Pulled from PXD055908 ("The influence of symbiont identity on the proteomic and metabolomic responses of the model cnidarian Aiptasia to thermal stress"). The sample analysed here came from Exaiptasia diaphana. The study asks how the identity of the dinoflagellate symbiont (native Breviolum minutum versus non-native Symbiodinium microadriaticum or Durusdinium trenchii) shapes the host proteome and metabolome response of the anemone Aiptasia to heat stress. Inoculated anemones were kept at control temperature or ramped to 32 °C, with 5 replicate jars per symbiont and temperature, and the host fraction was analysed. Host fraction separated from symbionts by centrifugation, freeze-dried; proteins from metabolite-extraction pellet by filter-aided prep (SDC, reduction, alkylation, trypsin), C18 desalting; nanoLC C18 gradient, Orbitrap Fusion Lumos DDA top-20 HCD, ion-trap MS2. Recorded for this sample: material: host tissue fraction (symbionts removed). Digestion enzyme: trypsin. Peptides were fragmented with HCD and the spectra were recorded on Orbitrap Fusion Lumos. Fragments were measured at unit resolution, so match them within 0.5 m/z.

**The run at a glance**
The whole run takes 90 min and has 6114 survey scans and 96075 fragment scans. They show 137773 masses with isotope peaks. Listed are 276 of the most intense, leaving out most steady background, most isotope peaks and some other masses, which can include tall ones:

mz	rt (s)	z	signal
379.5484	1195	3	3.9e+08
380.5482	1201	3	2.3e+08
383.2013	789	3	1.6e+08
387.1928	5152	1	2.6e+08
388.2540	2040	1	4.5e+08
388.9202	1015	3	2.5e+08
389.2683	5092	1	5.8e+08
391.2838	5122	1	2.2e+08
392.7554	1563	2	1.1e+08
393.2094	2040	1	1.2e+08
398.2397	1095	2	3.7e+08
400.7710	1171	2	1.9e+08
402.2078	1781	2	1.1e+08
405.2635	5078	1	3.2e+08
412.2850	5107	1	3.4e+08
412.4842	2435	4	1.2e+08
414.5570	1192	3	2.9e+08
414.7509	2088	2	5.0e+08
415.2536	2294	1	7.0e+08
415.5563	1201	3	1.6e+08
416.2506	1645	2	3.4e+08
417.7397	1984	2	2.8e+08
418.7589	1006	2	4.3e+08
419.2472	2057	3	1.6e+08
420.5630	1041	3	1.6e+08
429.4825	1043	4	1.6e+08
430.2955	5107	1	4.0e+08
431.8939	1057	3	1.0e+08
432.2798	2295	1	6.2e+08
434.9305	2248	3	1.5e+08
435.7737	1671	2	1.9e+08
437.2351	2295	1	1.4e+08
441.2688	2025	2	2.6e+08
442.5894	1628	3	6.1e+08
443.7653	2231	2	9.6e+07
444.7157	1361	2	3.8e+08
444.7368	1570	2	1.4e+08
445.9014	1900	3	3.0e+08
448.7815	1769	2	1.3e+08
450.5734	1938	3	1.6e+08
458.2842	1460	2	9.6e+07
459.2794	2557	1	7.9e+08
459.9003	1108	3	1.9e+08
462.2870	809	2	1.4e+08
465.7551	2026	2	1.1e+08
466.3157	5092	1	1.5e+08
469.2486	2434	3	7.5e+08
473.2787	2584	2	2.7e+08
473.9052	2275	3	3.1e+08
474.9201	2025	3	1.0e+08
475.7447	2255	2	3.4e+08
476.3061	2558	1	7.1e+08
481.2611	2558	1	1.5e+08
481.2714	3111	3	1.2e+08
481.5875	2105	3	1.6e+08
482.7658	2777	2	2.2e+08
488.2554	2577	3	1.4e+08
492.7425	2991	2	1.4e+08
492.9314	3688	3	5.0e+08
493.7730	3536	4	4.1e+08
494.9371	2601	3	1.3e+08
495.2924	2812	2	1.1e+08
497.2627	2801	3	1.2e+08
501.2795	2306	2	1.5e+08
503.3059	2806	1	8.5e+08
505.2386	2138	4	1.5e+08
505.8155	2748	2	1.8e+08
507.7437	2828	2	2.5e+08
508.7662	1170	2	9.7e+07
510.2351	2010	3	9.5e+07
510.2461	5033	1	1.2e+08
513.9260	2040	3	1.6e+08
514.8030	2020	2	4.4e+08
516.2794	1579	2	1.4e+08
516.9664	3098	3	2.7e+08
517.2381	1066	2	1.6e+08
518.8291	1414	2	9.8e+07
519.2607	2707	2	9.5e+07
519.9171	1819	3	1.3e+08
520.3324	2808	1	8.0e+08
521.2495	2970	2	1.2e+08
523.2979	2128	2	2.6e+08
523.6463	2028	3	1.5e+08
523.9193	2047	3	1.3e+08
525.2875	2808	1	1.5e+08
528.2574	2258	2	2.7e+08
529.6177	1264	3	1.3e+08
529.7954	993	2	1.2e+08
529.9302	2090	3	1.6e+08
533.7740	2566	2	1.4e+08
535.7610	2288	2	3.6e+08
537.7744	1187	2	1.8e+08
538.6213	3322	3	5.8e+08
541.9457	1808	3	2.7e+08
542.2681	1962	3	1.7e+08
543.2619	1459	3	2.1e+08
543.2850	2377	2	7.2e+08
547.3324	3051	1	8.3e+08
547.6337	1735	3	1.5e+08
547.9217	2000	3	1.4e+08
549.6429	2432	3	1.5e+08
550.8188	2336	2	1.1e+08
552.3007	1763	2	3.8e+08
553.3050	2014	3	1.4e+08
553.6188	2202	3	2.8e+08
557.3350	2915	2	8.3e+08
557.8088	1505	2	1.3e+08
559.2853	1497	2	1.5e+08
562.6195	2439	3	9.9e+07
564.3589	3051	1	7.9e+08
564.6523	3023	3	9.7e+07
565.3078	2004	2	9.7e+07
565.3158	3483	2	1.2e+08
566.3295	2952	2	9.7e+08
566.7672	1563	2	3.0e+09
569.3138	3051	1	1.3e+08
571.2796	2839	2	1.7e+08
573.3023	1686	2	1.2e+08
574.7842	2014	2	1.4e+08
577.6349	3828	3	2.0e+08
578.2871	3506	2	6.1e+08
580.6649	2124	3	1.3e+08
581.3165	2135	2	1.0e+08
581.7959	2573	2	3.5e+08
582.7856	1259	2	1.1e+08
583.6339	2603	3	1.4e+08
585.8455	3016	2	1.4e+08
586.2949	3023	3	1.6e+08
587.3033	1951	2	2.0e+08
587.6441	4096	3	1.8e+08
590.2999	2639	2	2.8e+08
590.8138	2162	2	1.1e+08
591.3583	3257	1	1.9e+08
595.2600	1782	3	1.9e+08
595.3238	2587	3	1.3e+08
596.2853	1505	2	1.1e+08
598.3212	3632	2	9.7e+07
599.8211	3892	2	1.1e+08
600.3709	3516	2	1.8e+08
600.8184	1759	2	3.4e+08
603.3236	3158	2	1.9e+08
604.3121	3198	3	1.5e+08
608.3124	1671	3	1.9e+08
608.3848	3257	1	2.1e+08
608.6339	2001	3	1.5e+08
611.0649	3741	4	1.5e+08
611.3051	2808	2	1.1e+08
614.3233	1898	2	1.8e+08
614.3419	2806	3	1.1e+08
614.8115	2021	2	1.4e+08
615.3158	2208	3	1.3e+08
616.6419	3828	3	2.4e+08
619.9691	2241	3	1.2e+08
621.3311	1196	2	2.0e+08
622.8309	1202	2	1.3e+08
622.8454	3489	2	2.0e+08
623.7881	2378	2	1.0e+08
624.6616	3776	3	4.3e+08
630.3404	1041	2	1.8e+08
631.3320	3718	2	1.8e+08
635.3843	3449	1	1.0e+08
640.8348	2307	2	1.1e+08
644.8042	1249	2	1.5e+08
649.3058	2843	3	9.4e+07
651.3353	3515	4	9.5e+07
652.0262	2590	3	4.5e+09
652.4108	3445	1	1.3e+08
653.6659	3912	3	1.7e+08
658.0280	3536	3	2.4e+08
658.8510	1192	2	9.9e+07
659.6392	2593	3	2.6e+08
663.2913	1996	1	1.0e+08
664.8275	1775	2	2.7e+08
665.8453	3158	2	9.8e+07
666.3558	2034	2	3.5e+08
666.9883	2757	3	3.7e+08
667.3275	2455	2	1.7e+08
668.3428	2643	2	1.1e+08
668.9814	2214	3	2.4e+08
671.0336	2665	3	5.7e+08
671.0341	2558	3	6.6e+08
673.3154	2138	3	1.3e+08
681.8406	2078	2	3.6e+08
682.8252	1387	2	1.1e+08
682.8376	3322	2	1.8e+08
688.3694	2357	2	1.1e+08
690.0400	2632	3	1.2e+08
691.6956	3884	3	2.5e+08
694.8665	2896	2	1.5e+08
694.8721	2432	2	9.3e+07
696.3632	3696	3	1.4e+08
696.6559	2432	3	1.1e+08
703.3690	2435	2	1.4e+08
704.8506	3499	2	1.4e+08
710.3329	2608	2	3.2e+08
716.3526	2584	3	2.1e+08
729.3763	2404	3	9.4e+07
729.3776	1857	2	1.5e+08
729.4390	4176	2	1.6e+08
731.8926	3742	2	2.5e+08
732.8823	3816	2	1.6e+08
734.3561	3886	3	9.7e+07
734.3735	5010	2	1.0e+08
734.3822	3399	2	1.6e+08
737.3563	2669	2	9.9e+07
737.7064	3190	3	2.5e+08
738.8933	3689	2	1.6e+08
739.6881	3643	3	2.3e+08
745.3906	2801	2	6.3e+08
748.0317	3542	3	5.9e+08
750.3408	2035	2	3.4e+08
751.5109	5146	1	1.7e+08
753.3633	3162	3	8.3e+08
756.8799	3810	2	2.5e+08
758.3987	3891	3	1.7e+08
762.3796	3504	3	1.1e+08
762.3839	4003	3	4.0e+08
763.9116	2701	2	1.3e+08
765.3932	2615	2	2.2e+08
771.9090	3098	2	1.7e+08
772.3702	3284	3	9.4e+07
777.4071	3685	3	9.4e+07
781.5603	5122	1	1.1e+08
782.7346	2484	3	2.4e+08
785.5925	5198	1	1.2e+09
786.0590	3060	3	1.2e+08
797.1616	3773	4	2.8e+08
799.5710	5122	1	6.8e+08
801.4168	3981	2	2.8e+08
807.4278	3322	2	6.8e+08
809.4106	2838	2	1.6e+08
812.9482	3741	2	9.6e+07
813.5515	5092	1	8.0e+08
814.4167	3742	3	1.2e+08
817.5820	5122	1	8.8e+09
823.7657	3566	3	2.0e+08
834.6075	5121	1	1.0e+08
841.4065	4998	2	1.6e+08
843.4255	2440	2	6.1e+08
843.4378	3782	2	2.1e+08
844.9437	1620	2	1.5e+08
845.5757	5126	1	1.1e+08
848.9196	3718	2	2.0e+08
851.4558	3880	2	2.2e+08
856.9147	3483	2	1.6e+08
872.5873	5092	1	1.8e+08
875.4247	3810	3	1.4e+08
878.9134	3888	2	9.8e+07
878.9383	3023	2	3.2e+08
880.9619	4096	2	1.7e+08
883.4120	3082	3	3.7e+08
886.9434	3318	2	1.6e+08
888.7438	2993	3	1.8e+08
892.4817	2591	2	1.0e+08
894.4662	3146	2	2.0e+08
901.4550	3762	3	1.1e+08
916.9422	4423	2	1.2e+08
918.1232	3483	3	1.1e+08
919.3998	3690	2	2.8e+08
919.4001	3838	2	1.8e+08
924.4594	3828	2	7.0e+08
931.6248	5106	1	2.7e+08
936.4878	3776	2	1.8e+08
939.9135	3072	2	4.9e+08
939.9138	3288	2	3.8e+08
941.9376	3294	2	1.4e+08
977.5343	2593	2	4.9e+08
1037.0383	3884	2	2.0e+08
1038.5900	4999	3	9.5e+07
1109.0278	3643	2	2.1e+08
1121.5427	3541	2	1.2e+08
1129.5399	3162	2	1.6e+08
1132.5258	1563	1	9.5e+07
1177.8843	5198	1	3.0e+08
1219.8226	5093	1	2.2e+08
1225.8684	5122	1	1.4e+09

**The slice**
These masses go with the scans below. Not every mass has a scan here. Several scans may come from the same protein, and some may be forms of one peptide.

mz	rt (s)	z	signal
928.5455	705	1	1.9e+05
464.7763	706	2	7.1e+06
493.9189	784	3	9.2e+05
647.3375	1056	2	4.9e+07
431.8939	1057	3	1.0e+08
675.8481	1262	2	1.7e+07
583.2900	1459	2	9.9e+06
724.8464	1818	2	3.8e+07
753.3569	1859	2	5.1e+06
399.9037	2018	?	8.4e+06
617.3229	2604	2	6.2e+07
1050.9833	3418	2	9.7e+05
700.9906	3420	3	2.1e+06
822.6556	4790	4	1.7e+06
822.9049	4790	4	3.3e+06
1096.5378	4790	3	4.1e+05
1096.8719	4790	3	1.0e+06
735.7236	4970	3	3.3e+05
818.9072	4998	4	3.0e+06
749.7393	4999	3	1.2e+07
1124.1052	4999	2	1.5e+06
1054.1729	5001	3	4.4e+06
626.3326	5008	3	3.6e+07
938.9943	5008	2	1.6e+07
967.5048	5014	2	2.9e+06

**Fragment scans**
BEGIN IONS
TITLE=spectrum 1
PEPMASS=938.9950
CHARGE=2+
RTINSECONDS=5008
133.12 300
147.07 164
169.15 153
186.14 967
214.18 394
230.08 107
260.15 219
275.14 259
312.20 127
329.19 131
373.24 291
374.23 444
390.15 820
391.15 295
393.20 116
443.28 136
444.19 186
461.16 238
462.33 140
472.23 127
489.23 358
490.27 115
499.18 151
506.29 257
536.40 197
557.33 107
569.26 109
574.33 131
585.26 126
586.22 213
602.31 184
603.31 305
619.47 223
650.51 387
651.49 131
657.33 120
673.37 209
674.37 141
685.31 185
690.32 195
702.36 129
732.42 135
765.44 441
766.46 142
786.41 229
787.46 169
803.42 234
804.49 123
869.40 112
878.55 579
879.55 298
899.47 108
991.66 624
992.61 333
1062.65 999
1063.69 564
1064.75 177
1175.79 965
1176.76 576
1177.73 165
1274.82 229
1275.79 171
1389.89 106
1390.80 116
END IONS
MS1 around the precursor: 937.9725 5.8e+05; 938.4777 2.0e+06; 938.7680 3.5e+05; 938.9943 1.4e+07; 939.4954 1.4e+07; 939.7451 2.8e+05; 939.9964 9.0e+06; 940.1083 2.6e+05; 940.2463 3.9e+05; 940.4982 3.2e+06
Putative peptide: NVC[Carbamidomethyl]NDVLALLDNYLIK 99%
Assignments: y1 147.07 | a2 186.14 | b2 214.18 | y2 260.15 | y3 373.24 | b3 374.23 | y4 536.40 | b5-H2O 585.26 | b5-NH3 586.22 | b5 603.31 | y5 650.51 | y5 iso1 651.49 | b6-NH3 685.31 | b6 702.36 | y6 765.44 | y6 iso1 766.46 | b8-NH3 869.40 | y7 878.55 | y7 iso1 879.55 | y8 991.66 | y8 iso1 992.61 | y9 1062.65 | y9 iso1 1063.69 | y10 1175.79 | y10 iso1 1176.76 | y11 1274.82 | y11 iso1 1275.79 | y12 1389.89

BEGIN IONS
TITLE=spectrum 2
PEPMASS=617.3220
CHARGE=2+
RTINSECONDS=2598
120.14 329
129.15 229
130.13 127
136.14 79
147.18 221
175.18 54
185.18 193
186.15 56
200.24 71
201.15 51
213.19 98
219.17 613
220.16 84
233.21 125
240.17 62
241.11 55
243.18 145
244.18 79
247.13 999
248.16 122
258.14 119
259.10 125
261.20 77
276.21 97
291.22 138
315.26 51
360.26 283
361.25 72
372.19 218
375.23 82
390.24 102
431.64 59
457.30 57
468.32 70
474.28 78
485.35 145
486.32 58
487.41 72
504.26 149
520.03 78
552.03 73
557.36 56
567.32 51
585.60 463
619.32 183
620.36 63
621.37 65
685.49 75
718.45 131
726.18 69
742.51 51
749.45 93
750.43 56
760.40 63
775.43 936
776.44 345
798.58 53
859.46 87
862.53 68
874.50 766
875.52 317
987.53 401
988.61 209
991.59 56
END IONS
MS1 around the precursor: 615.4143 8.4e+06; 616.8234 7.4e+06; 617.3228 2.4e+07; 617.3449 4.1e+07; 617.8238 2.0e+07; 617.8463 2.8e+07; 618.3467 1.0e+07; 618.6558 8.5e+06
Putative peptide: [Acetyl]-AEELKM[Oxidation]VVEK 90%
Assignments: y1-H2O 129.15 | y1 147.18 | b2 243.18 | y2-H2O 258.14 | y2-NH3 259.10 | y2 276.21 | b3 372.19 | y3 375.23 | y4 474.28 | b4 485.35 | b4 iso1 486.32 | y5 621.37 | b6-H2O 742.51 | y6 749.45 | y6 iso1 750.43 | b6 760.40 | b7 859.46 | y7 862.53 | y8 991.59

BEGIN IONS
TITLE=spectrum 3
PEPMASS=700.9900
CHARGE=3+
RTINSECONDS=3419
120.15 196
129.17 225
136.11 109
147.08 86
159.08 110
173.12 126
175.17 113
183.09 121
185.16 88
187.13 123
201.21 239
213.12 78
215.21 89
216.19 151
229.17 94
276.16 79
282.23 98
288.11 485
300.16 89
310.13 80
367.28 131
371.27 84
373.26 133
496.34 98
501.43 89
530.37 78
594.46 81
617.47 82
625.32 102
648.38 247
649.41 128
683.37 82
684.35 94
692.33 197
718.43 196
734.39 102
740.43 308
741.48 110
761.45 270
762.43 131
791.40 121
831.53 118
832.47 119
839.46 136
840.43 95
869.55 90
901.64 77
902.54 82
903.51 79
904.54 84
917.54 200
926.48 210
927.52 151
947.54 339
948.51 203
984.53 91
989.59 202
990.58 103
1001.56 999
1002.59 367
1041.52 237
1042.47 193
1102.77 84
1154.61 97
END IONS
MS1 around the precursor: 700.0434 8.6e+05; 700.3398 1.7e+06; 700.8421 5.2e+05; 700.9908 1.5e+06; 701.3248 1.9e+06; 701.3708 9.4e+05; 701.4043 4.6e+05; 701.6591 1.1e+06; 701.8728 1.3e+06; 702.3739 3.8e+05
Putative peptide: KAFDDAIADLDSVDEEGYK 99%
Assignments: immonium F 120.15 | y1-H2O 129.17 | immonium Y 136.11 | y1 147.08 | y2 310.13 | y3 367.28 | y4 496.34 | y5 625.32 | b6 648.38 | b6 iso1 649.41 | y6 740.43 | y6 iso1 741.48 | b7 761.45 | b7 iso1 762.43 | b8 832.47 | y7 839.46 | y8 926.48 | y8 iso1 927.52 | b9 947.54 | b9 iso1 948.51 | y9 1041.52 | y9 iso1 1042.47 | y10 1154.61

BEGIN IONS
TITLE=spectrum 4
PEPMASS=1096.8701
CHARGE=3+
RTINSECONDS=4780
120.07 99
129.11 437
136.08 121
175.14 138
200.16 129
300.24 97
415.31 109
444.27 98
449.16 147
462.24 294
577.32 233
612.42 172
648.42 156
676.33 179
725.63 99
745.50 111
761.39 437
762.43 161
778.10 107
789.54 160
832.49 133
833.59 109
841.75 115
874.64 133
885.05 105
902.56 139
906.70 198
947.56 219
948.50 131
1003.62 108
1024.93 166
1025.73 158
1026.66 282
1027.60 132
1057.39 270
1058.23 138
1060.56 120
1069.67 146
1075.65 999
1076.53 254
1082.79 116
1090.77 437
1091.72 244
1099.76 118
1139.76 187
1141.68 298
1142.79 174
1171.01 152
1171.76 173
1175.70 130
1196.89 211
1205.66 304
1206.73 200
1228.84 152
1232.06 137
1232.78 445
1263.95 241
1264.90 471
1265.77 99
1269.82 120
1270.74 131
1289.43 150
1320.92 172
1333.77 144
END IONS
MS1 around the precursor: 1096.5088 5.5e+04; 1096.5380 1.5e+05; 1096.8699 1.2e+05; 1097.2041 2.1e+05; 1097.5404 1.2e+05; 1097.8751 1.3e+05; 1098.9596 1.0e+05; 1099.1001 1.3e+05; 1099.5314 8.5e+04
Putative peptide: KAFDDAIADLDSVDEEGYKDSTLIM[Oxidation]QLLR selected as M+1 99%
Assignments: immonium F 120.07 | immonium Y 136.08 | y1 175.14 | b2 200.16 | b4-H2O 444.27 | b4 462.24 | b5 577.32 | b6 648.42 | y5 676.33 | b7 761.39 | b7 iso1 762.43 | y6 789.54 | b8 832.49 | y7 902.56 | y15²⁺ 906.70 | b9 947.56 | b9 iso1 948.50 | y8 1003.62 | b10 1060.56 | b20²⁺ 1099.76 | y20²⁺ 1171.01 | b11 1175.70 | y10 1205.66 | y10 iso1 1206.73 | y21²⁺ 1228.84 | y23²⁺ 1320.92 | y11 1333.77

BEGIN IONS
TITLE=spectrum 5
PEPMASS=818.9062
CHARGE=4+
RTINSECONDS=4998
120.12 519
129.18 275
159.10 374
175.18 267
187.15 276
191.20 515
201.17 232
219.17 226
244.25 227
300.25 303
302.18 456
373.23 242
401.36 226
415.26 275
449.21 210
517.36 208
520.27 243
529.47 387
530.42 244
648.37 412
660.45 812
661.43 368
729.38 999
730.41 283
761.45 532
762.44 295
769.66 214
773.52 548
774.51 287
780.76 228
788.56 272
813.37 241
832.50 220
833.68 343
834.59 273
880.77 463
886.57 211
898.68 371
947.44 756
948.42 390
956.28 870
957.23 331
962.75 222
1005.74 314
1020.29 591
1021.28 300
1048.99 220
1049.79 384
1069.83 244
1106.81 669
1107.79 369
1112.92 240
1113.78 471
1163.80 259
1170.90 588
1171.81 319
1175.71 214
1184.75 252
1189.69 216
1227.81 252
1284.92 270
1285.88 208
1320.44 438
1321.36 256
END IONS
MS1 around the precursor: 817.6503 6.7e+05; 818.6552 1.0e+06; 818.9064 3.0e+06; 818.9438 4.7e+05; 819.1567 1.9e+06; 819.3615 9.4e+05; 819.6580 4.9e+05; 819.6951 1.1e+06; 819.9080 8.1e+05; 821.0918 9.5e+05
Putative peptide: KAFDDAIADLDSVDEEGYKDSTLIMQLLR selected as M+1 99%
Assignments: immonium F 120.12 | y1 175.18 | y3²⁺ 201.17 | y3 401.36 | y4 529.47 | b6 648.37 | y5 660.45 | y5 iso1 661.43 | b7 761.45 | b7 iso1 762.44 | y13²⁺ 769.66 | y6 773.52 | y6 iso1 774.51 | b8 832.50 | y7 886.57 | y15²⁺ 898.68 | b9 947.44 | b9 iso1 948.42 | y16²⁺ 956.28 | y17²⁺ 1005.74 | y18²⁺ or y28³⁺ 1048.99 | y19²⁺ 1106.81 | b11 1175.71 | b22-H2O²⁺ 1184.75 | y10 1189.69

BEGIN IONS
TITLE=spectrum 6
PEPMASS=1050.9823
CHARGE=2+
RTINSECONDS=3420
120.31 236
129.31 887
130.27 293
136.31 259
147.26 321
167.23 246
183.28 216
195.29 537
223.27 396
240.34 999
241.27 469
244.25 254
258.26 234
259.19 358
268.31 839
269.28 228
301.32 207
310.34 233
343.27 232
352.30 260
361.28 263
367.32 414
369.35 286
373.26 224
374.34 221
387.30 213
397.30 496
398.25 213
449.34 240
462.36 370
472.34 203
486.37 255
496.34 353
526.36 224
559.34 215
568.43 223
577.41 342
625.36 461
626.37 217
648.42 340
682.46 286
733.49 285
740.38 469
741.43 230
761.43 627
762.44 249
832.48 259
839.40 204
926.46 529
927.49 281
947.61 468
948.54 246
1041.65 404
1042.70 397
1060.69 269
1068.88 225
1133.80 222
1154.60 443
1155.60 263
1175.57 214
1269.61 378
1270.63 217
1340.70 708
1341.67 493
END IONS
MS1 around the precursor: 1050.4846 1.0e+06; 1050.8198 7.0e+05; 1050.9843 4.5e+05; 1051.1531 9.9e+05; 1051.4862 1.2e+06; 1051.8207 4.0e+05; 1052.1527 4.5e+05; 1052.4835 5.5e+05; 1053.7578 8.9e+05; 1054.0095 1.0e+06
The same neutral mass as scan 3, in a different charge state and at about the same time. The peaks in common include scan 3's y3, y4, y5, y6, y7, y8, y9 and y10.
Putative peptide: KAFDDAIADLDSVDEEGYK 99%
Assignments: immonium F 120.31 | immonium Y 136.31 | y1 147.26 | b2-NH3 183.28 | y2 310.34 | y3 367.32 | b4 462.36 | y4 496.34 | b5-H2O 559.34 | b5 577.41 | y5 625.36 | y5 iso1 626.37 | b6 648.42 | a7 733.49 | y6 740.38 | y6 iso1 741.43 | b7 761.43 | b7 iso1 762.44 | b8 832.48 | y7 839.40 | y8 926.46 | y8 iso1 927.49 | b9 947.61 | b9 iso1 948.54 | y9 1041.65 | b10 1060.69 | y10 1154.60 | y10 iso1 1155.60 | b11 1175.57 | y11 1269.61 | y11 iso1 1270.63 | y12 1340.70 | y12 iso1 1341.67

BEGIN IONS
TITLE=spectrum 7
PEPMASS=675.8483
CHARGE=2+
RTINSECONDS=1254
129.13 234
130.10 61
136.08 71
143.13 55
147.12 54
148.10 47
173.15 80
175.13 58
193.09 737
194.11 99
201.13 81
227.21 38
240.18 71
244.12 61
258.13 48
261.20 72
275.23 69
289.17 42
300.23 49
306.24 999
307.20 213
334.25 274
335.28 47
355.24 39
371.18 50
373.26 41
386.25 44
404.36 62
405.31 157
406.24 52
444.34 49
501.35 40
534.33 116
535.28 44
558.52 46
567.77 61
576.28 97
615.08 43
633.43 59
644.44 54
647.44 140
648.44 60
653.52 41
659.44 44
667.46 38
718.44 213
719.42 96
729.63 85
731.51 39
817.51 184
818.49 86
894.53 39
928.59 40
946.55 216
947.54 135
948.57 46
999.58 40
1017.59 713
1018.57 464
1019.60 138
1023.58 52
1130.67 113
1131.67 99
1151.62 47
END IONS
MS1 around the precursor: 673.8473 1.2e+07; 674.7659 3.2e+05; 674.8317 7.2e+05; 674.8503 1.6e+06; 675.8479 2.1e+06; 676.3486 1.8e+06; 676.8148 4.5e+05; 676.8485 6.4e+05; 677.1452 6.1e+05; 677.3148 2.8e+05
Putative peptide: [Carbamidomethyl]-YLAEVAAGDEKK 80%; other 20%
Assignments: y1-H2O 129.13 | immonium Y 136.08 | y1 147.12 | a1 193.09 | y2 275.23 | a2 306.24 | b2 334.25 | y3-H2O 386.25 | y3 404.36 | b3 405.31 | b3 iso1 406.24 | y4-H2O 501.35 | b4 534.33 | b4 iso1 535.28 | y5 576.28 | b5 633.43 | y6 647.44 | y6 iso1 648.44 | y7 718.44 | y7 iso1 719.42 | y8 817.51 | y8 iso1 818.49 | y9-H2O 928.59 | y9 946.55 | b9 947.54 | b9 iso1 948.57 | y10-H2O 999.58 | y10 1017.59 | y10 iso1 1018.57 | y11 1130.67 | y11 iso1 1131.67

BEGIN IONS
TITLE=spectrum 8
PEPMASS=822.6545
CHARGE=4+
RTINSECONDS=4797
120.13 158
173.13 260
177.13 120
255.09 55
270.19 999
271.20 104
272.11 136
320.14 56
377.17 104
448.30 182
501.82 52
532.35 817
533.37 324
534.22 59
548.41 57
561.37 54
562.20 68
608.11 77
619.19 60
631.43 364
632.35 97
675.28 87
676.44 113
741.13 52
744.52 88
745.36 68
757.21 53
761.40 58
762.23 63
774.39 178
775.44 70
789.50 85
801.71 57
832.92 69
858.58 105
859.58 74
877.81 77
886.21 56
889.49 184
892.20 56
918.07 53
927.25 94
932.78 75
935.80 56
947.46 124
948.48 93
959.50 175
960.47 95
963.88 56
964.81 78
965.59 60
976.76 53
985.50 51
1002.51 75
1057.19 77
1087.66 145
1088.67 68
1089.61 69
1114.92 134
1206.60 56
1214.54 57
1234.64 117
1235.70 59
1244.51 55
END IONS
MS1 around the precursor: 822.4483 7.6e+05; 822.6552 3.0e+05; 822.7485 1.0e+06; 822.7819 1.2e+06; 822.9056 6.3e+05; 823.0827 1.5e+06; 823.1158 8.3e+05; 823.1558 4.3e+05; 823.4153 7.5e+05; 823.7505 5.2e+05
Putative peptide: KAFDDAIADLDSVDEEGYKDSTLIM[Oxidation]QLLR 90%
Assignments: immonium F 120.13 | y2-H2O 270.19 | b6-NH3 or b12²⁺ 631.43 | y5 676.44 | b7 761.40 | y6 789.50 | b9 947.46 | b9 iso1 948.48 | y16²⁺ 963.88 | y8-H2O 985.50 | y18²⁺ 1057.19 | y19²⁺ 1114.92 | a12 1234.64 | b12-H2O 1244.51

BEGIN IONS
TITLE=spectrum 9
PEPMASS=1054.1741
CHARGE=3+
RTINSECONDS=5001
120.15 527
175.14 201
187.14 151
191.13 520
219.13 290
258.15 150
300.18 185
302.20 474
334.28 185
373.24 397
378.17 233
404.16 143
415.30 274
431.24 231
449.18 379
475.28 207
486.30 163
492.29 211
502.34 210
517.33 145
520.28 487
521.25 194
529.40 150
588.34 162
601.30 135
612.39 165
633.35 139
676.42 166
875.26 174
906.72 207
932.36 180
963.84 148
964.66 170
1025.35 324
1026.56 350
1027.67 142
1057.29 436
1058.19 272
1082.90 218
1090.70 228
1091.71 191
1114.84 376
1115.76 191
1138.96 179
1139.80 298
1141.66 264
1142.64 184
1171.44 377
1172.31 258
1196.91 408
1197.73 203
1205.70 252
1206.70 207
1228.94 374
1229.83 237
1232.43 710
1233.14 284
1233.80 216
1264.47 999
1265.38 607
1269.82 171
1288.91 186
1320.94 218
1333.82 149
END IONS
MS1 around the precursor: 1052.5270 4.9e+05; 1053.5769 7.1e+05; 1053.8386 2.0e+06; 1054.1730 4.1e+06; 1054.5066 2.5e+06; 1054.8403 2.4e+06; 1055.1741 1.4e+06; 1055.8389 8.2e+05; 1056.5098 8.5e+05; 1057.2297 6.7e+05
Putative peptide: AFDDAIADLDSVDEEGYKDSTLIM[Oxidation]QLLR selected as M+1 99%
Assignments: immonium F 120.15 | y1 175.14 | a2 191.13 | b2 219.13 | b3 334.28 | b4-H2O 431.24 | b4 449.18 | y8²⁺ or b5-H2O 502.34 | b5 520.28 | b5 iso1 521.25 | y4 529.40 | b6 633.35 | y5 676.42 | y15²⁺ 906.72 | b9 932.36 | b19-H2O²⁺ 1026.56 | y18²⁺ 1057.29 | y9 1090.70 | y9 iso1 1091.71 | y19²⁺ 1114.84 | y20²⁺ 1171.44 | y10 1205.70 | y10 iso1 1206.70 | y21²⁺ 1228.94 | y22²⁺ 1264.47 | y23²⁺ 1320.94 | y11 1333.82

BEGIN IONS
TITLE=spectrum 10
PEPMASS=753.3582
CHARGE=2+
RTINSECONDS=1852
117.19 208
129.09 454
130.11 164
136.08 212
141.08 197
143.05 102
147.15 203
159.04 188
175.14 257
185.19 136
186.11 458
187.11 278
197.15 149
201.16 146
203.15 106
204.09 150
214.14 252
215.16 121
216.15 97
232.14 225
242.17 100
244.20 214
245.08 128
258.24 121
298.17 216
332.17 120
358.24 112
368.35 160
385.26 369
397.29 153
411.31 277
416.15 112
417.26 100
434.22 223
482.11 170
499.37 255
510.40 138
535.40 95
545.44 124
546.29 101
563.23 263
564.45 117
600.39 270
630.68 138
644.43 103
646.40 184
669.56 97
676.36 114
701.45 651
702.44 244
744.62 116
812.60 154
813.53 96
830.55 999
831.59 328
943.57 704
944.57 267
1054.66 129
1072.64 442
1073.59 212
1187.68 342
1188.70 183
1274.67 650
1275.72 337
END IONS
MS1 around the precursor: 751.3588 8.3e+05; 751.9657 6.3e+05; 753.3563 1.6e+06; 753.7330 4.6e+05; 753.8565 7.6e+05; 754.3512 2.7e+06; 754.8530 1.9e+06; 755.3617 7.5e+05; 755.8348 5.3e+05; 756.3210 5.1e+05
Putative peptide: [Carbamidomethyl]-SSSDELETTNPIR 55%; other 45%
Assignments: a1 117.19 | y1 175.14 | a2 204.09 | b2-H2O 214.14 | b2 232.14 | y3 385.26 | b4-H2O 416.15 | b4 434.22 | y4 499.37 | b5 563.23 | y5 600.39 | b6 676.36 | y6 701.45 | y6 iso1 702.44 | prec-H2O²⁺ 744.62 | y7 830.55 | y7 iso1 831.59 | y8 943.57 | y8 iso1 944.57 | y9 1072.64 | y9 iso1 1073.59 | y10 1187.68 | y10 iso1 1188.70 | y11 1274.67 | y11 iso1 1275.72

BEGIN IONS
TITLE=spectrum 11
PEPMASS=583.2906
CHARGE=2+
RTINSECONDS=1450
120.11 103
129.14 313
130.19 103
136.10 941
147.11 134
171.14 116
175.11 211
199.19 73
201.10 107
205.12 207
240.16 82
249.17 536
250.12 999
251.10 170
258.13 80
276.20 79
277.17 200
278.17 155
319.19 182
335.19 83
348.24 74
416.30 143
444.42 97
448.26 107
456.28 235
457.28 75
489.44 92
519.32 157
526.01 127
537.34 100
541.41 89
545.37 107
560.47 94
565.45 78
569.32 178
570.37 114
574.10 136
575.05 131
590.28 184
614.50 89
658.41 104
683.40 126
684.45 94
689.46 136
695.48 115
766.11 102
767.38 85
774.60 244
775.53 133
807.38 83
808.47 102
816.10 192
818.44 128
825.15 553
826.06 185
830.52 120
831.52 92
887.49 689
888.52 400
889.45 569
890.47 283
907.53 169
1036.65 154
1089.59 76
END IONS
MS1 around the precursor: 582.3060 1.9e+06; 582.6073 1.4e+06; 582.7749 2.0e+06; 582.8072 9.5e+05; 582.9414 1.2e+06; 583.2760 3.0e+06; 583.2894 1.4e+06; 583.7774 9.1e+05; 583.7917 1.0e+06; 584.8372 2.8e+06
Putative peptide: YLAEVAAGDEK 99%
Assignments: y1-H2O 129.14 | y1 147.11 | a2 249.17 | y2-H2O 258.13 | y2 276.20 | b2 277.17 | b3 348.24 | y4 448.26 | y5 519.32 | y6 590.28 | y7 689.46 | y8 818.44 | y9 889.45

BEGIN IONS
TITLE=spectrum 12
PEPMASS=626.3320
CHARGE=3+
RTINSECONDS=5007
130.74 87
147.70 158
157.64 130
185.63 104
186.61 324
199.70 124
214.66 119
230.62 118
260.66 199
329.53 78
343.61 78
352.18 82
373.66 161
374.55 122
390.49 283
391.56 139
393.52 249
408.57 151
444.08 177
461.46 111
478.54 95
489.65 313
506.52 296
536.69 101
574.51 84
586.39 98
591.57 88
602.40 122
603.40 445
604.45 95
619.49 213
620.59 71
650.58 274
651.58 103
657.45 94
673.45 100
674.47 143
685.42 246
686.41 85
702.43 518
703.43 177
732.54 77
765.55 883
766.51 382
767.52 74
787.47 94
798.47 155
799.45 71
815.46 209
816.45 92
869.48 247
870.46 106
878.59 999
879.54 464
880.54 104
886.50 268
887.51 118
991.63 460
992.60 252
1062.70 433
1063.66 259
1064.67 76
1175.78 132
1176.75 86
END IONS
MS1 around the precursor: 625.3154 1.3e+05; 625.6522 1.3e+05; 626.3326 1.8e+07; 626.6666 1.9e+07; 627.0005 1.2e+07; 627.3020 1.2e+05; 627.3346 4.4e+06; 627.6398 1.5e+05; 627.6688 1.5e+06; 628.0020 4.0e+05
Same neutral mass as scan 1, at another charge and at about the same time. The peaks in common include scan 1's b5, b6, y5, y6, y7, y8, y9 and y10.
Putative peptide: NVC[Carbamidomethyl]NDVLALLDNYLIK 99%
Assignments: y2²⁺ 130.74 | b8²⁺ 444.08 | b5 603.40 | b5 iso1 604.45 | y5 650.58 | y5 iso1 651.58 | b6 702.43 | b6 iso1 703.43 | y6 765.55 | y6 iso1 766.51 | a7 787.47 | b7-NH3 798.47 | b7-NH3 iso1 799.45 | b7 815.46 | b7 iso1 816.45 | y7 878.59 | y7 iso1 879.54 | b8 886.50 | b8 iso1 887.51 | y8 991.63 | y8 iso1 992.60 | y9 1062.70 | y9 iso1 1063.66 | y10 1175.78 | y10 iso1 1176.75

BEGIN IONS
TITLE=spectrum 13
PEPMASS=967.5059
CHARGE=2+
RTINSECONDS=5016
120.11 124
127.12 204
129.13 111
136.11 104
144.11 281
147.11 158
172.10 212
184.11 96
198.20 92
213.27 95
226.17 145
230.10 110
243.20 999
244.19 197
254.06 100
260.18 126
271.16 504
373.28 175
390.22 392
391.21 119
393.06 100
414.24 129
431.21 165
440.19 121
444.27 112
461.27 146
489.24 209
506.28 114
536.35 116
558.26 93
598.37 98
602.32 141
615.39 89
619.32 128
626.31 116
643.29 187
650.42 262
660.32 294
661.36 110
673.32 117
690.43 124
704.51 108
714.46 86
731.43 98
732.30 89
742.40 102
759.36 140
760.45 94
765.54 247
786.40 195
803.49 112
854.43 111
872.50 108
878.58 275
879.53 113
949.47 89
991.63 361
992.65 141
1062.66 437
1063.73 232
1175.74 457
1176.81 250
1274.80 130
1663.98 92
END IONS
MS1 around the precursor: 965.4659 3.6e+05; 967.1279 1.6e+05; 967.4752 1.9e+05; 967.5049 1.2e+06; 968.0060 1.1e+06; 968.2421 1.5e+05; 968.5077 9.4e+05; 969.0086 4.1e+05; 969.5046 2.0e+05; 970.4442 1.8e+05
Relative to scan 1, the neutral mass is about 57.02 Da heavier. Recurring here: scan 1's y4, y5, y6, y7, y8, y9, y10 and y11. Shifted by that mass: that scan's b2 to 271.16, b3 to 431.21, b5 to 660.32, b6 to 759.36.
Putative peptide: [Carbamidomethyl]-NVC[Carbamidomethyl]NDVLALLDNYLIK 80%; other 20%
Assignments: y1-H2O 129.13 | immonium Y 136.11 | a1 144.11 | y1 147.11 | b1 172.10 | a2 243.20 | b2-NH3 254.06 | y2 260.18 | b2 271.16 | y3 373.28 | b3-NH3 414.24 | b3 431.21 | y4 536.35 | b5-NH3 643.29 | y5 650.42 | b5 660.32 | b5 iso1 661.36 | a6 731.43 | b6-NH3 742.40 | b6 759.36 | y6 765.54 | b7-H2O 854.43 | b7 872.50 | y7 878.58 | y7 iso1 879.53 | y8 991.63 | y8 iso1 992.65 | y9 1062.66 | y9 iso1 1063.73 | y10 1175.74 | y10 iso1 1176.81 | y11 1274.80 | y14 1663.98

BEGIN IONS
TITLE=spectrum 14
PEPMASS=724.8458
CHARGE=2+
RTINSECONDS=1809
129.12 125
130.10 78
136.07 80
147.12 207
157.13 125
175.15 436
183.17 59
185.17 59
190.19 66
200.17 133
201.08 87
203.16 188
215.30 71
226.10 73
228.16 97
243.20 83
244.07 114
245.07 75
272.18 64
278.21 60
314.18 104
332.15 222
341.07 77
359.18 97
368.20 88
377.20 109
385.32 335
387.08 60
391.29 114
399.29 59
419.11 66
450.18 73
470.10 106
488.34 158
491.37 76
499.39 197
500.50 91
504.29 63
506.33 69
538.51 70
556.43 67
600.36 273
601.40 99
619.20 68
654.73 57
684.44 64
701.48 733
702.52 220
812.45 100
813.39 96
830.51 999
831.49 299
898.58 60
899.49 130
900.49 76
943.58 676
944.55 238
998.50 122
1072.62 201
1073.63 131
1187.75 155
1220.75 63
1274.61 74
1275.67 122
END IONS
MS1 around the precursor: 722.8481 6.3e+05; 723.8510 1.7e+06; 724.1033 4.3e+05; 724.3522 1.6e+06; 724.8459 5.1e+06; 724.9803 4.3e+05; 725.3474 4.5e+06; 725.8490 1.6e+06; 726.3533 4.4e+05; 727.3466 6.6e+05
Putative peptide: SSSDELETTNPIR 99%
Assignments: a2 147.12 | b2-H2O or y1-H2O 157.13 | y1 or b2 175.15 | b3-H2O 244.07 | b4-H2O 359.18 | y3-NH3 368.20 | b4 377.20 | y3 385.32 | b5-H2O 488.34 | y4 499.39 | b5 506.33 | y5 600.36 | y5 iso1 601.40 | b6 619.20 | y6-NH3 684.44 | y6 701.48 | y6 iso1 702.52 | y7-H2O 812.45 | y7 830.51 | y7 iso1 831.49 | y8 943.58 | y8 iso1 944.55 | y9 1072.62 | y9 iso1 1073.63 | y10 1187.75

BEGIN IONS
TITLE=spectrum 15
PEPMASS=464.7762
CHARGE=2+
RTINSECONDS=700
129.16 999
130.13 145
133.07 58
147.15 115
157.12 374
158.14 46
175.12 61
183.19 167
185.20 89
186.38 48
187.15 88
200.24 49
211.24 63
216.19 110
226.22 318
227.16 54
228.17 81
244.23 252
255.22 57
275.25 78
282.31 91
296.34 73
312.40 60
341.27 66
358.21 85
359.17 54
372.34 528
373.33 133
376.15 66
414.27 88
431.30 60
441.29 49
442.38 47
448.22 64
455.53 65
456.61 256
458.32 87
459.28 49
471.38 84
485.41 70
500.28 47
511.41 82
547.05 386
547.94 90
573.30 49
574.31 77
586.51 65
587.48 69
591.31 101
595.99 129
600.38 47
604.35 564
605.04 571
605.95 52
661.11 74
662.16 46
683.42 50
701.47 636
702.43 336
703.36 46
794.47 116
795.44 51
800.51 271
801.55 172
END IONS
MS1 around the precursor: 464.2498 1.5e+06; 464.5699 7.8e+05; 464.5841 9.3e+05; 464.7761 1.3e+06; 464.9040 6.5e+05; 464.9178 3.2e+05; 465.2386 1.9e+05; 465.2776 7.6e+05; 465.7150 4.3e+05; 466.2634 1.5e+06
Putative peptide: KVTELNPK 99%
Assignments: y1-H2O 129.16 | y1 147.15 | a2 200.24 | b2-NH3 211.24 | y2-H2O 226.22 | b2 228.17 | y2 244.23 | y3-NH3 341.27 | y3 358.21 | b4-NH3 441.29 | b4 458.32 | y4 471.38 | y5 600.38 | y6-H2O 683.42 | y6 701.47 | y6 iso1 702.43 | y7 800.51 | y7 iso1 801.55

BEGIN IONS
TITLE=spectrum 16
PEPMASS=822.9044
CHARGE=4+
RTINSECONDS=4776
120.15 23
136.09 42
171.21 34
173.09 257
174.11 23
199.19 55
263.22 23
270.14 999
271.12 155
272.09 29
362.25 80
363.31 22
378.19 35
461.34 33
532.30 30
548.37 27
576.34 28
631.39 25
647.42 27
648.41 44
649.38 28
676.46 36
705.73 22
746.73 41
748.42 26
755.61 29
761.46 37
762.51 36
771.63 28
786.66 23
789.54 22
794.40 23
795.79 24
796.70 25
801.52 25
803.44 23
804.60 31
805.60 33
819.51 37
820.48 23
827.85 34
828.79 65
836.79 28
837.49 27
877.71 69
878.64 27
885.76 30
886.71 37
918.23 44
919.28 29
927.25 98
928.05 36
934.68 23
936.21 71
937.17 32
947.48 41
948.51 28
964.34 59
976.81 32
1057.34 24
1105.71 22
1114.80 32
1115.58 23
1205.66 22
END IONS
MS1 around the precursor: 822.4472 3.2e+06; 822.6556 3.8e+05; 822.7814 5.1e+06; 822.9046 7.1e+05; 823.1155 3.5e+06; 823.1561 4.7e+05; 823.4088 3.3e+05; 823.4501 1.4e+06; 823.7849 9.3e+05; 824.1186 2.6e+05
Putative peptide: KAFDDAIADLDSVDEEGYKDSTLIM[Oxidation]QLLR selected as M+1 99%
Assignments: immonium F 120.15 | immonium Y 136.09 | y2-H2O 270.14 | b6 648.41 | y5 676.46 | b7 761.46 | y6 789.54 | b15²⁺ 803.44 | b9 947.48 | b9 iso1 948.51 | y19²⁺ 1114.80 | y10 1205.66

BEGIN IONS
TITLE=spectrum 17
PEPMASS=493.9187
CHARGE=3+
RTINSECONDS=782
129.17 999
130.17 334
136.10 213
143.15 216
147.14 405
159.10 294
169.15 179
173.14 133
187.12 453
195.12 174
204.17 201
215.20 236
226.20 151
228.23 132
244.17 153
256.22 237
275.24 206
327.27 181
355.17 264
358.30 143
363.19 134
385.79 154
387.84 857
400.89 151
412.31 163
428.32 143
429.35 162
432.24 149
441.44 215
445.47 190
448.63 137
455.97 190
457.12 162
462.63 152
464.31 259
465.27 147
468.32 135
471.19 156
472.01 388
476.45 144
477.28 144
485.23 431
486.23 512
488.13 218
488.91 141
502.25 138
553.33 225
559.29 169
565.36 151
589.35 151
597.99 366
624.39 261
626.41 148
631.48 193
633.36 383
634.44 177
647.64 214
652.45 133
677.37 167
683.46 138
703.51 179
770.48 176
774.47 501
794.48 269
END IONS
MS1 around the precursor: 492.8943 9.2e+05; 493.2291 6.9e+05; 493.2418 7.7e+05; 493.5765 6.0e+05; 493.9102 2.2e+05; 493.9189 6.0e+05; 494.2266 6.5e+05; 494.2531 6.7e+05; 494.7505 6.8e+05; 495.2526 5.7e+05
Putative peptide: DAVKKANEAYDGAK 95%
Assignments: y1-H2O 129.17 | immonium Y 136.10 | y1 147.14 | a2 159.10 | b2-H2O 169.15 | b2 187.12 | y3 275.24 | b9²⁺ 464.31 | prec-H2O³⁺ 488.13 | y5 553.33 | y11²⁺ 597.99 | y6 624.39 | y12²⁺ 647.64

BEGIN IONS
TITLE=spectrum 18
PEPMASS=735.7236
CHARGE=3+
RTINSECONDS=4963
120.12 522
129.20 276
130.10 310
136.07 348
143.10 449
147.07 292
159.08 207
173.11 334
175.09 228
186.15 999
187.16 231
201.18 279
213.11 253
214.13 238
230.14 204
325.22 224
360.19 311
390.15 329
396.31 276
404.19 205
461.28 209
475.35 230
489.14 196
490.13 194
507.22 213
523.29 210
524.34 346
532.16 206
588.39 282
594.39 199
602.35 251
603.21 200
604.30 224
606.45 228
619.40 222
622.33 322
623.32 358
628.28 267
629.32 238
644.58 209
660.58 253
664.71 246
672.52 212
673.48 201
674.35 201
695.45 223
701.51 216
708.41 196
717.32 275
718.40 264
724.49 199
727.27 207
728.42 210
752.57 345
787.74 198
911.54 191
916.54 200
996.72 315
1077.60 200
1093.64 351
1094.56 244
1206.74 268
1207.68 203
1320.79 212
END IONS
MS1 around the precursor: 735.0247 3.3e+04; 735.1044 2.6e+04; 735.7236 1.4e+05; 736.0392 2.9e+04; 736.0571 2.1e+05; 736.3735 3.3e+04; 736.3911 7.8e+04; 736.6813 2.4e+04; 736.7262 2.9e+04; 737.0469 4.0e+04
Compared with scan 1, the neutral mass is about 328.17 Da heavier. Recurring here: scan 1's y1. Shifted by that mass: scan 1's y2 to 588.39 (y5 here), y3 to 701.51 (y6 here), y6 to 1093.64 (y9 here), y7 to 1206.74 (y10 here).
Putative peptide: NVC[Carbamidomethyl]NDVLALLDNYLIKEAK 99%
Assignments: y1-H2O 129.20 | y1-NH3 130.10 | immonium Y 136.07 | y1 147.07 | a2 186.15 | y2-NH3 201.18 | y4 475.35 | y5 588.39 | y10²⁺ 604.30 | y11²⁺ 660.58 | a6 674.35 | y6 701.51 | y13²⁺ 752.57 | y16²⁺ 916.54 | y17²⁺ 996.72 | y9 1093.64 | y9 iso1 1094.56 | y10 1206.74 | y10 iso1 1207.68

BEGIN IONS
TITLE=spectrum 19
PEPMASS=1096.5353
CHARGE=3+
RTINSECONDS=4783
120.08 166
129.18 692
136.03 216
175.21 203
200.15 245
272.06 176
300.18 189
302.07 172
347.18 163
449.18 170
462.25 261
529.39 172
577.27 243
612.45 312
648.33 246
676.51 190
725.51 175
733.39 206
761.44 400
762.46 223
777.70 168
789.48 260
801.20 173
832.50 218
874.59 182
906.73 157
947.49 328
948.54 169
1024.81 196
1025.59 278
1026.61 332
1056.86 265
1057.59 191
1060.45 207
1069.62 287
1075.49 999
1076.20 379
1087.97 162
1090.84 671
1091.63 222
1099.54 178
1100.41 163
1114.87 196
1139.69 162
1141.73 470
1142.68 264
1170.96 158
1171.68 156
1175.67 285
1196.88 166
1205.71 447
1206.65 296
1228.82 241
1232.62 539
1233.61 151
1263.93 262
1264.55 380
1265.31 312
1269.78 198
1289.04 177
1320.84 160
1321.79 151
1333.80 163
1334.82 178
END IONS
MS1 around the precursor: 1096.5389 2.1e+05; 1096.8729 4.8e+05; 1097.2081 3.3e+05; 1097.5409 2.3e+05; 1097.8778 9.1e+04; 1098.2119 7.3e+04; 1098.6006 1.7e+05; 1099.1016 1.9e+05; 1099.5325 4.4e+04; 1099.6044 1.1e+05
Same neutral mass as scan 8, in a different charge state and at about the same time. Shared peaks include that scan's b7, b9, y5, y6 and y19²⁺.
Putative peptide: KAFDDAIADLDSVDEEGYKDSTLIM[Oxidation]QLLR 99%
Assignments: immonium F 120.08 | immonium Y 136.03 | y1 175.21 | b2 200.15 | b3 347.18 | b4 462.25 | y4 529.39 | b5 577.27 | b6 648.33 | y5 676.51 | a7 or b20³⁺ 733.39 | b7 761.44 | b7 iso1 762.46 | y13²⁺ 777.70 | y6 789.48 | b8 832.50 | y15²⁺ 906.73 | b9 947.49 | b9 iso1 948.54 | b10 1060.45 | b20²⁺ 1099.54 | y19²⁺ 1114.87 | b11 1175.67 | y10 1205.71 | y10 iso1 1206.65 | y21²⁺ 1228.82 | y22²⁺ 1264.55 | y23²⁺ 1320.84 | y11 1333.80

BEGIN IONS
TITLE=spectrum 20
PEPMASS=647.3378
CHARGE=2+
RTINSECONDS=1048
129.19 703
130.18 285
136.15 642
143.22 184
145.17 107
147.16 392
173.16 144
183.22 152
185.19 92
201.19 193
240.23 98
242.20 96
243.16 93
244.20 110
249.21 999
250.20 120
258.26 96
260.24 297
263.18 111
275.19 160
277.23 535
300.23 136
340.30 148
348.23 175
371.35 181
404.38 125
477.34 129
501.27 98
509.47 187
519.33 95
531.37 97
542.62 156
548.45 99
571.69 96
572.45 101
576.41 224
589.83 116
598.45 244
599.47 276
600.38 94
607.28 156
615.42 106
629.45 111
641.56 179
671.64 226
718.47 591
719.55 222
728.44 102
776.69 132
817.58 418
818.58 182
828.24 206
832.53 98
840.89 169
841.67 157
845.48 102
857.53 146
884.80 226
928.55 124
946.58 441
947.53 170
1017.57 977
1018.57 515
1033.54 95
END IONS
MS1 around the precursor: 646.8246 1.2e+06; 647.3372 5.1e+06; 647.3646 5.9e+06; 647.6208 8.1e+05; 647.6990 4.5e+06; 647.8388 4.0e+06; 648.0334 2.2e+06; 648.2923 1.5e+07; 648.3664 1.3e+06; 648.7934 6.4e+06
Against scan 11, this peptide measures about 128.09 Da heavier. Recurring here: scan 11's b2, b3 and y1. Shifted by that mass: scan 11's y2 to 404.38 (y3 here), y6 to 718.47 (y7 here), y7 to 817.58 (y8 here), y8 to 946.58 (y9 here), y9 to 1017.57 (y10 here).
Putative peptide: YLAEVAAGDEKK 99%
Assignments: y1-H2O 129.19 | y1 147.16 | a2 249.21 | y2-NH3 258.26 | y2 275.19 | b2 277.23 | b3 348.23 | y3 404.38 | b4 477.34 | y10²⁺ 509.47 | y4 519.33 | a5 548.45 | y5 or b5 576.41 | b6-H2O or y6-H2O 629.45 | y7 718.47 | y7 iso1 719.55 | y8 817.58 | y8 iso1 818.58 | y9-H2O 928.55 | y9 946.58 | y9 iso1 947.53 | y10 1017.57 | y10 iso1 1018.57

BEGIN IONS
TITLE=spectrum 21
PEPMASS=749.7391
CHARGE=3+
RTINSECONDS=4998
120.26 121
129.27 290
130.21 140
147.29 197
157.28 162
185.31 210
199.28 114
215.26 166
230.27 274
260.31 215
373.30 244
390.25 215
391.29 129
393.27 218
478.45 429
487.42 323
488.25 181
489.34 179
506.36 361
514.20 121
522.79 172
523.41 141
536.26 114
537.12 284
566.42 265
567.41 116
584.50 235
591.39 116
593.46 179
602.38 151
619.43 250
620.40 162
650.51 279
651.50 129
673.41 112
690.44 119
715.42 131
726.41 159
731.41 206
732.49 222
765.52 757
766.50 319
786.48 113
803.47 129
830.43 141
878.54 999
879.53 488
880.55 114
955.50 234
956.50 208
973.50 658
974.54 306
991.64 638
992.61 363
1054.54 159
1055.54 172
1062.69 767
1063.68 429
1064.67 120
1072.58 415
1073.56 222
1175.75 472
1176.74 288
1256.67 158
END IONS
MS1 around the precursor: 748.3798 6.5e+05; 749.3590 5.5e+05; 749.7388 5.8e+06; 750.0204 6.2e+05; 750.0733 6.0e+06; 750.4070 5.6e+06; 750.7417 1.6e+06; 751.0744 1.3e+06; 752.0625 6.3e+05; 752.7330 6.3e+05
Against scan 1, the neutral mass is about 370.22 Da heavier. Recurring here: scan 1's y3, y4, y5, y6, y7, y8, y9 and y10. Shifted by that mass: scan 1's b5 to 973.50 (b8 here), b6 to 1072.58 (b9 here).
Putative peptide: ELKNVC[Carbamidomethyl]NDVLALLDNYLIK 99%
Assignments: y1 147.29 | a2 215.26 | y2 260.31 | y3 373.30 | b8²⁺ 487.42 | y4 536.26 | b9²⁺ 537.12 | b5-H2O 566.42 | b10-H2O²⁺ or b5 584.50 | b10²⁺ 593.46 | y5 650.51 | y5 iso1 651.50 | b6-H2O 726.41 | y6 765.52 | y6 iso1 766.50 | a7 830.43 | y7 878.54 | y7 iso1 879.53 | b8-H2O 955.50 | b8 973.50 | b8 iso1 974.54 | y8 991.64 | y8 iso1 992.61 | b9-H2O 1054.54 | y9 1062.69 | y9 iso1 1063.68 | b9 1072.58 | b9 iso1 1073.56 | y10 1175.75 | y10 iso1 1176.74 | b11 1256.67

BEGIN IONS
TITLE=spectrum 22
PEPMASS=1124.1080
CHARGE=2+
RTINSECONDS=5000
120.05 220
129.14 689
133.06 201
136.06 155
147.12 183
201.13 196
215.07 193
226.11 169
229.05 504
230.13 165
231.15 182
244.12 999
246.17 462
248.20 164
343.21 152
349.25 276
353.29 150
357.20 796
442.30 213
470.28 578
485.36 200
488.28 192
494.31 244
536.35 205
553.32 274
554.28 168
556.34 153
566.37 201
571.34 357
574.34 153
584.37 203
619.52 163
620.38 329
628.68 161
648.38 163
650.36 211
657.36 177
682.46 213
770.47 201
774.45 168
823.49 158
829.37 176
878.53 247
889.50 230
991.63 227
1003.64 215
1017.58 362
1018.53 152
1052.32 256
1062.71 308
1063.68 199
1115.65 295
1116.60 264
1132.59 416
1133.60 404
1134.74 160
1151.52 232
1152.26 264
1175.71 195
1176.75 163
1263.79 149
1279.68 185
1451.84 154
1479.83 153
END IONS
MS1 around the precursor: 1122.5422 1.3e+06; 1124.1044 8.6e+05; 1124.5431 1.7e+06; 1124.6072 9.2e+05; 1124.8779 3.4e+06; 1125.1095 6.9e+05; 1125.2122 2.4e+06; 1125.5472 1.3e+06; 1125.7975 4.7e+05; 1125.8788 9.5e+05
Same neutral mass as scan 21, at another charge and at about the same time. Shared peaks include scan 21's y1, y4, y5, y7, y8, y9 and y10.
Putative peptide: ELKNVC[Carbamidomethyl]NDVLALLDNYLIK 99%
Assignments: y1-H2O 129.14 | immonium Y 136.06 | y1 147.12 | a2 215.07 | a3 343.21 | b3-H2O 353.29 | b4 485.36 | y4 536.35 | a5 556.34 | b5-H2O 566.37 | b5 584.37 | y5 650.36 | y7 878.53 | y8 991.63 | y9 1062.71 | y9 iso1 1063.68 | y10 1175.71 | y10 iso1 1176.75

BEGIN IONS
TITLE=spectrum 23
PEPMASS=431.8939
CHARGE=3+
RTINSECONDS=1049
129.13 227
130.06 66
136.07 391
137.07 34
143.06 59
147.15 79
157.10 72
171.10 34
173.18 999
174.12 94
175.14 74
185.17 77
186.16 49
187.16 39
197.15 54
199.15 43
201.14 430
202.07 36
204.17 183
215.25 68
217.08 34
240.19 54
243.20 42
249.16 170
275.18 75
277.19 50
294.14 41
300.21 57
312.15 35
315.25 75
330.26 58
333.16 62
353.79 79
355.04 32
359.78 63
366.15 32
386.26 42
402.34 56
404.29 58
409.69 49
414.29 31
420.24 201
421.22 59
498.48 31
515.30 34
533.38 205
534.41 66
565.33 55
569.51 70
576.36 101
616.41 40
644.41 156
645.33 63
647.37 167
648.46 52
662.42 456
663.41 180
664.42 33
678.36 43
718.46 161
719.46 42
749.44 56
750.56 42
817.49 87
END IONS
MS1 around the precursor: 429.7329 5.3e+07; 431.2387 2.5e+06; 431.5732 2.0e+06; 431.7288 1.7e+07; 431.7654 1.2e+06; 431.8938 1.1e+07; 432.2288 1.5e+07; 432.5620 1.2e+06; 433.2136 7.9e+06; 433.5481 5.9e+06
The same neutral mass as scan 20, in a different charge state and at about the same time. Shared peaks include scan 20's b2, y1, y2, y3 and y8.
Putative peptide: YLAEVAAGDEKK 99%
Assignments: y1-H2O 129.13 | immonium Y 136.07 | y1 147.15 | a2 249.16 | y2 275.18 | b2 277.19 | b3-H2O 330.26 | y3-H2O 386.26 | y3 404.29 | y5 or b5 576.36 | y6 or b6 647.37 | y7 or b7 718.46 | y8 817.49

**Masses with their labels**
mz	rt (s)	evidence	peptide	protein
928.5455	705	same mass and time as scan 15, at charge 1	KVTELNPK	14-3-3 domain-containing protein (A0A913XFA6)
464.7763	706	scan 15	KVTELNPK	14-3-3 domain-containing protein (A0A913XFA6)
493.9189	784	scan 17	DAVKKANEAYDGAK	14-3-3 domain-containing protein (A0A913XFA6)
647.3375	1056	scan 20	YLAEVAAGDEKK	14-3-3 domain-containing protein (A0A913XFA6)
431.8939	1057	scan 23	YLAEVAAGDEKK	14-3-3 domain-containing protein (A0A913XFA6)
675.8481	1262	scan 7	[Carbamidomethyl]-YLAEVAAGDEKK (uncertain)	14-3-3 domain-containing protein (A0A913XFA6), if the peptide is right
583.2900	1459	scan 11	YLAEVAAGDEK	14-3-3 domain-containing protein (A0A913XFA6)
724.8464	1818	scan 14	SSSDELETTNPIR	14-3-3 domain-containing protein (A0A913XFA6)
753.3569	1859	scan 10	[Carbamidomethyl]-SSSDELETTNPIR (uncertain)	14-3-3 domain-containing protein (A0A913XFA6), if the peptide is right
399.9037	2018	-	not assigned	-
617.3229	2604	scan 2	[Acetyl]-AEELKM[Oxidation]VVEK	14-3-3 domain-containing protein (A0A913XFA6)
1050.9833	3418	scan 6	KAFDDAIADLDSVDEEGYK	14-3-3 domain-containing protein (A0A913XFA6)
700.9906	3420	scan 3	KAFDDAIADLDSVDEEGYK	14-3-3 domain-containing protein (A0A913XFA6)
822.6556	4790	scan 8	KAFDDAIADLDSVDEEGYKDSTLIM[Oxidation]QLLR	14-3-3 domain-containing protein (A0A913XFA6)
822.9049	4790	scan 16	KAFDDAIADLDSVDEEGYKDSTLIM[Oxidation]QLLR selected as M+1	14-3-3 domain-containing protein (A0A913XFA6)
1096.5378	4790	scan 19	KAFDDAIADLDSVDEEGYKDSTLIM[Oxidation]QLLR	14-3-3 domain-containing protein (A0A913XFA6)
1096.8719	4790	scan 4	KAFDDAIADLDSVDEEGYKDSTLIM[Oxidation]QLLR selected as M+1	14-3-3 domain-containing protein (A0A913XFA6)
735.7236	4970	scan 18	NVC[Carbamidomethyl]NDVLALLDNYLIKEAK	14-3-3 domain-containing protein (A0A913XFA6)
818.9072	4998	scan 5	KAFDDAIADLDSVDEEGYKDSTLIMQLLR selected as M+1	14-3-3 domain-containing protein (A0A913XFA6)
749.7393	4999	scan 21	ELKNVC[Carbamidomethyl]NDVLALLDNYLIK	14-3-3 domain-containing protein (A0A913XFA6)
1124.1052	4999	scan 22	ELKNVC[Carbamidomethyl]NDVLALLDNYLIK	14-3-3 domain-containing protein (A0A913XFA6)
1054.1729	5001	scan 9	AFDDAIADLDSVDEEGYKDSTLIM[Oxidation]QLLR selected as M+1	14-3-3 domain-containing protein (A0A913XFA6)
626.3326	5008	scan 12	NVC[Carbamidomethyl]NDVLALLDNYLIK	14-3-3 domain-containing protein (A0A913XFA6)
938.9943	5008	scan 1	NVC[Carbamidomethyl]NDVLALLDNYLIK	14-3-3 domain-containing protein (A0A913XFA6)
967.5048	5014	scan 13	[Carbamidomethyl]-NVC[Carbamidomethyl]NDVLALLDNYLIK (uncertain)	14-3-3 domain-containing protein (A0A913XFA6), if the peptide is right

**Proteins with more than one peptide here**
- Scans 1, 2, 3, 4, 5, 6, 8, 9, 11, 12, 14, 15, 16, 17, 18, 19, 20, 21, 22 and 23: 12 peptides of 14-3-3 domain-containing protein (A0A913XFA6). These scans cover residues 2-11, 30-37, 96-117, 135-173 and 200-228 of its 243 residues. Scans 7, 10 and 13 may belong here too.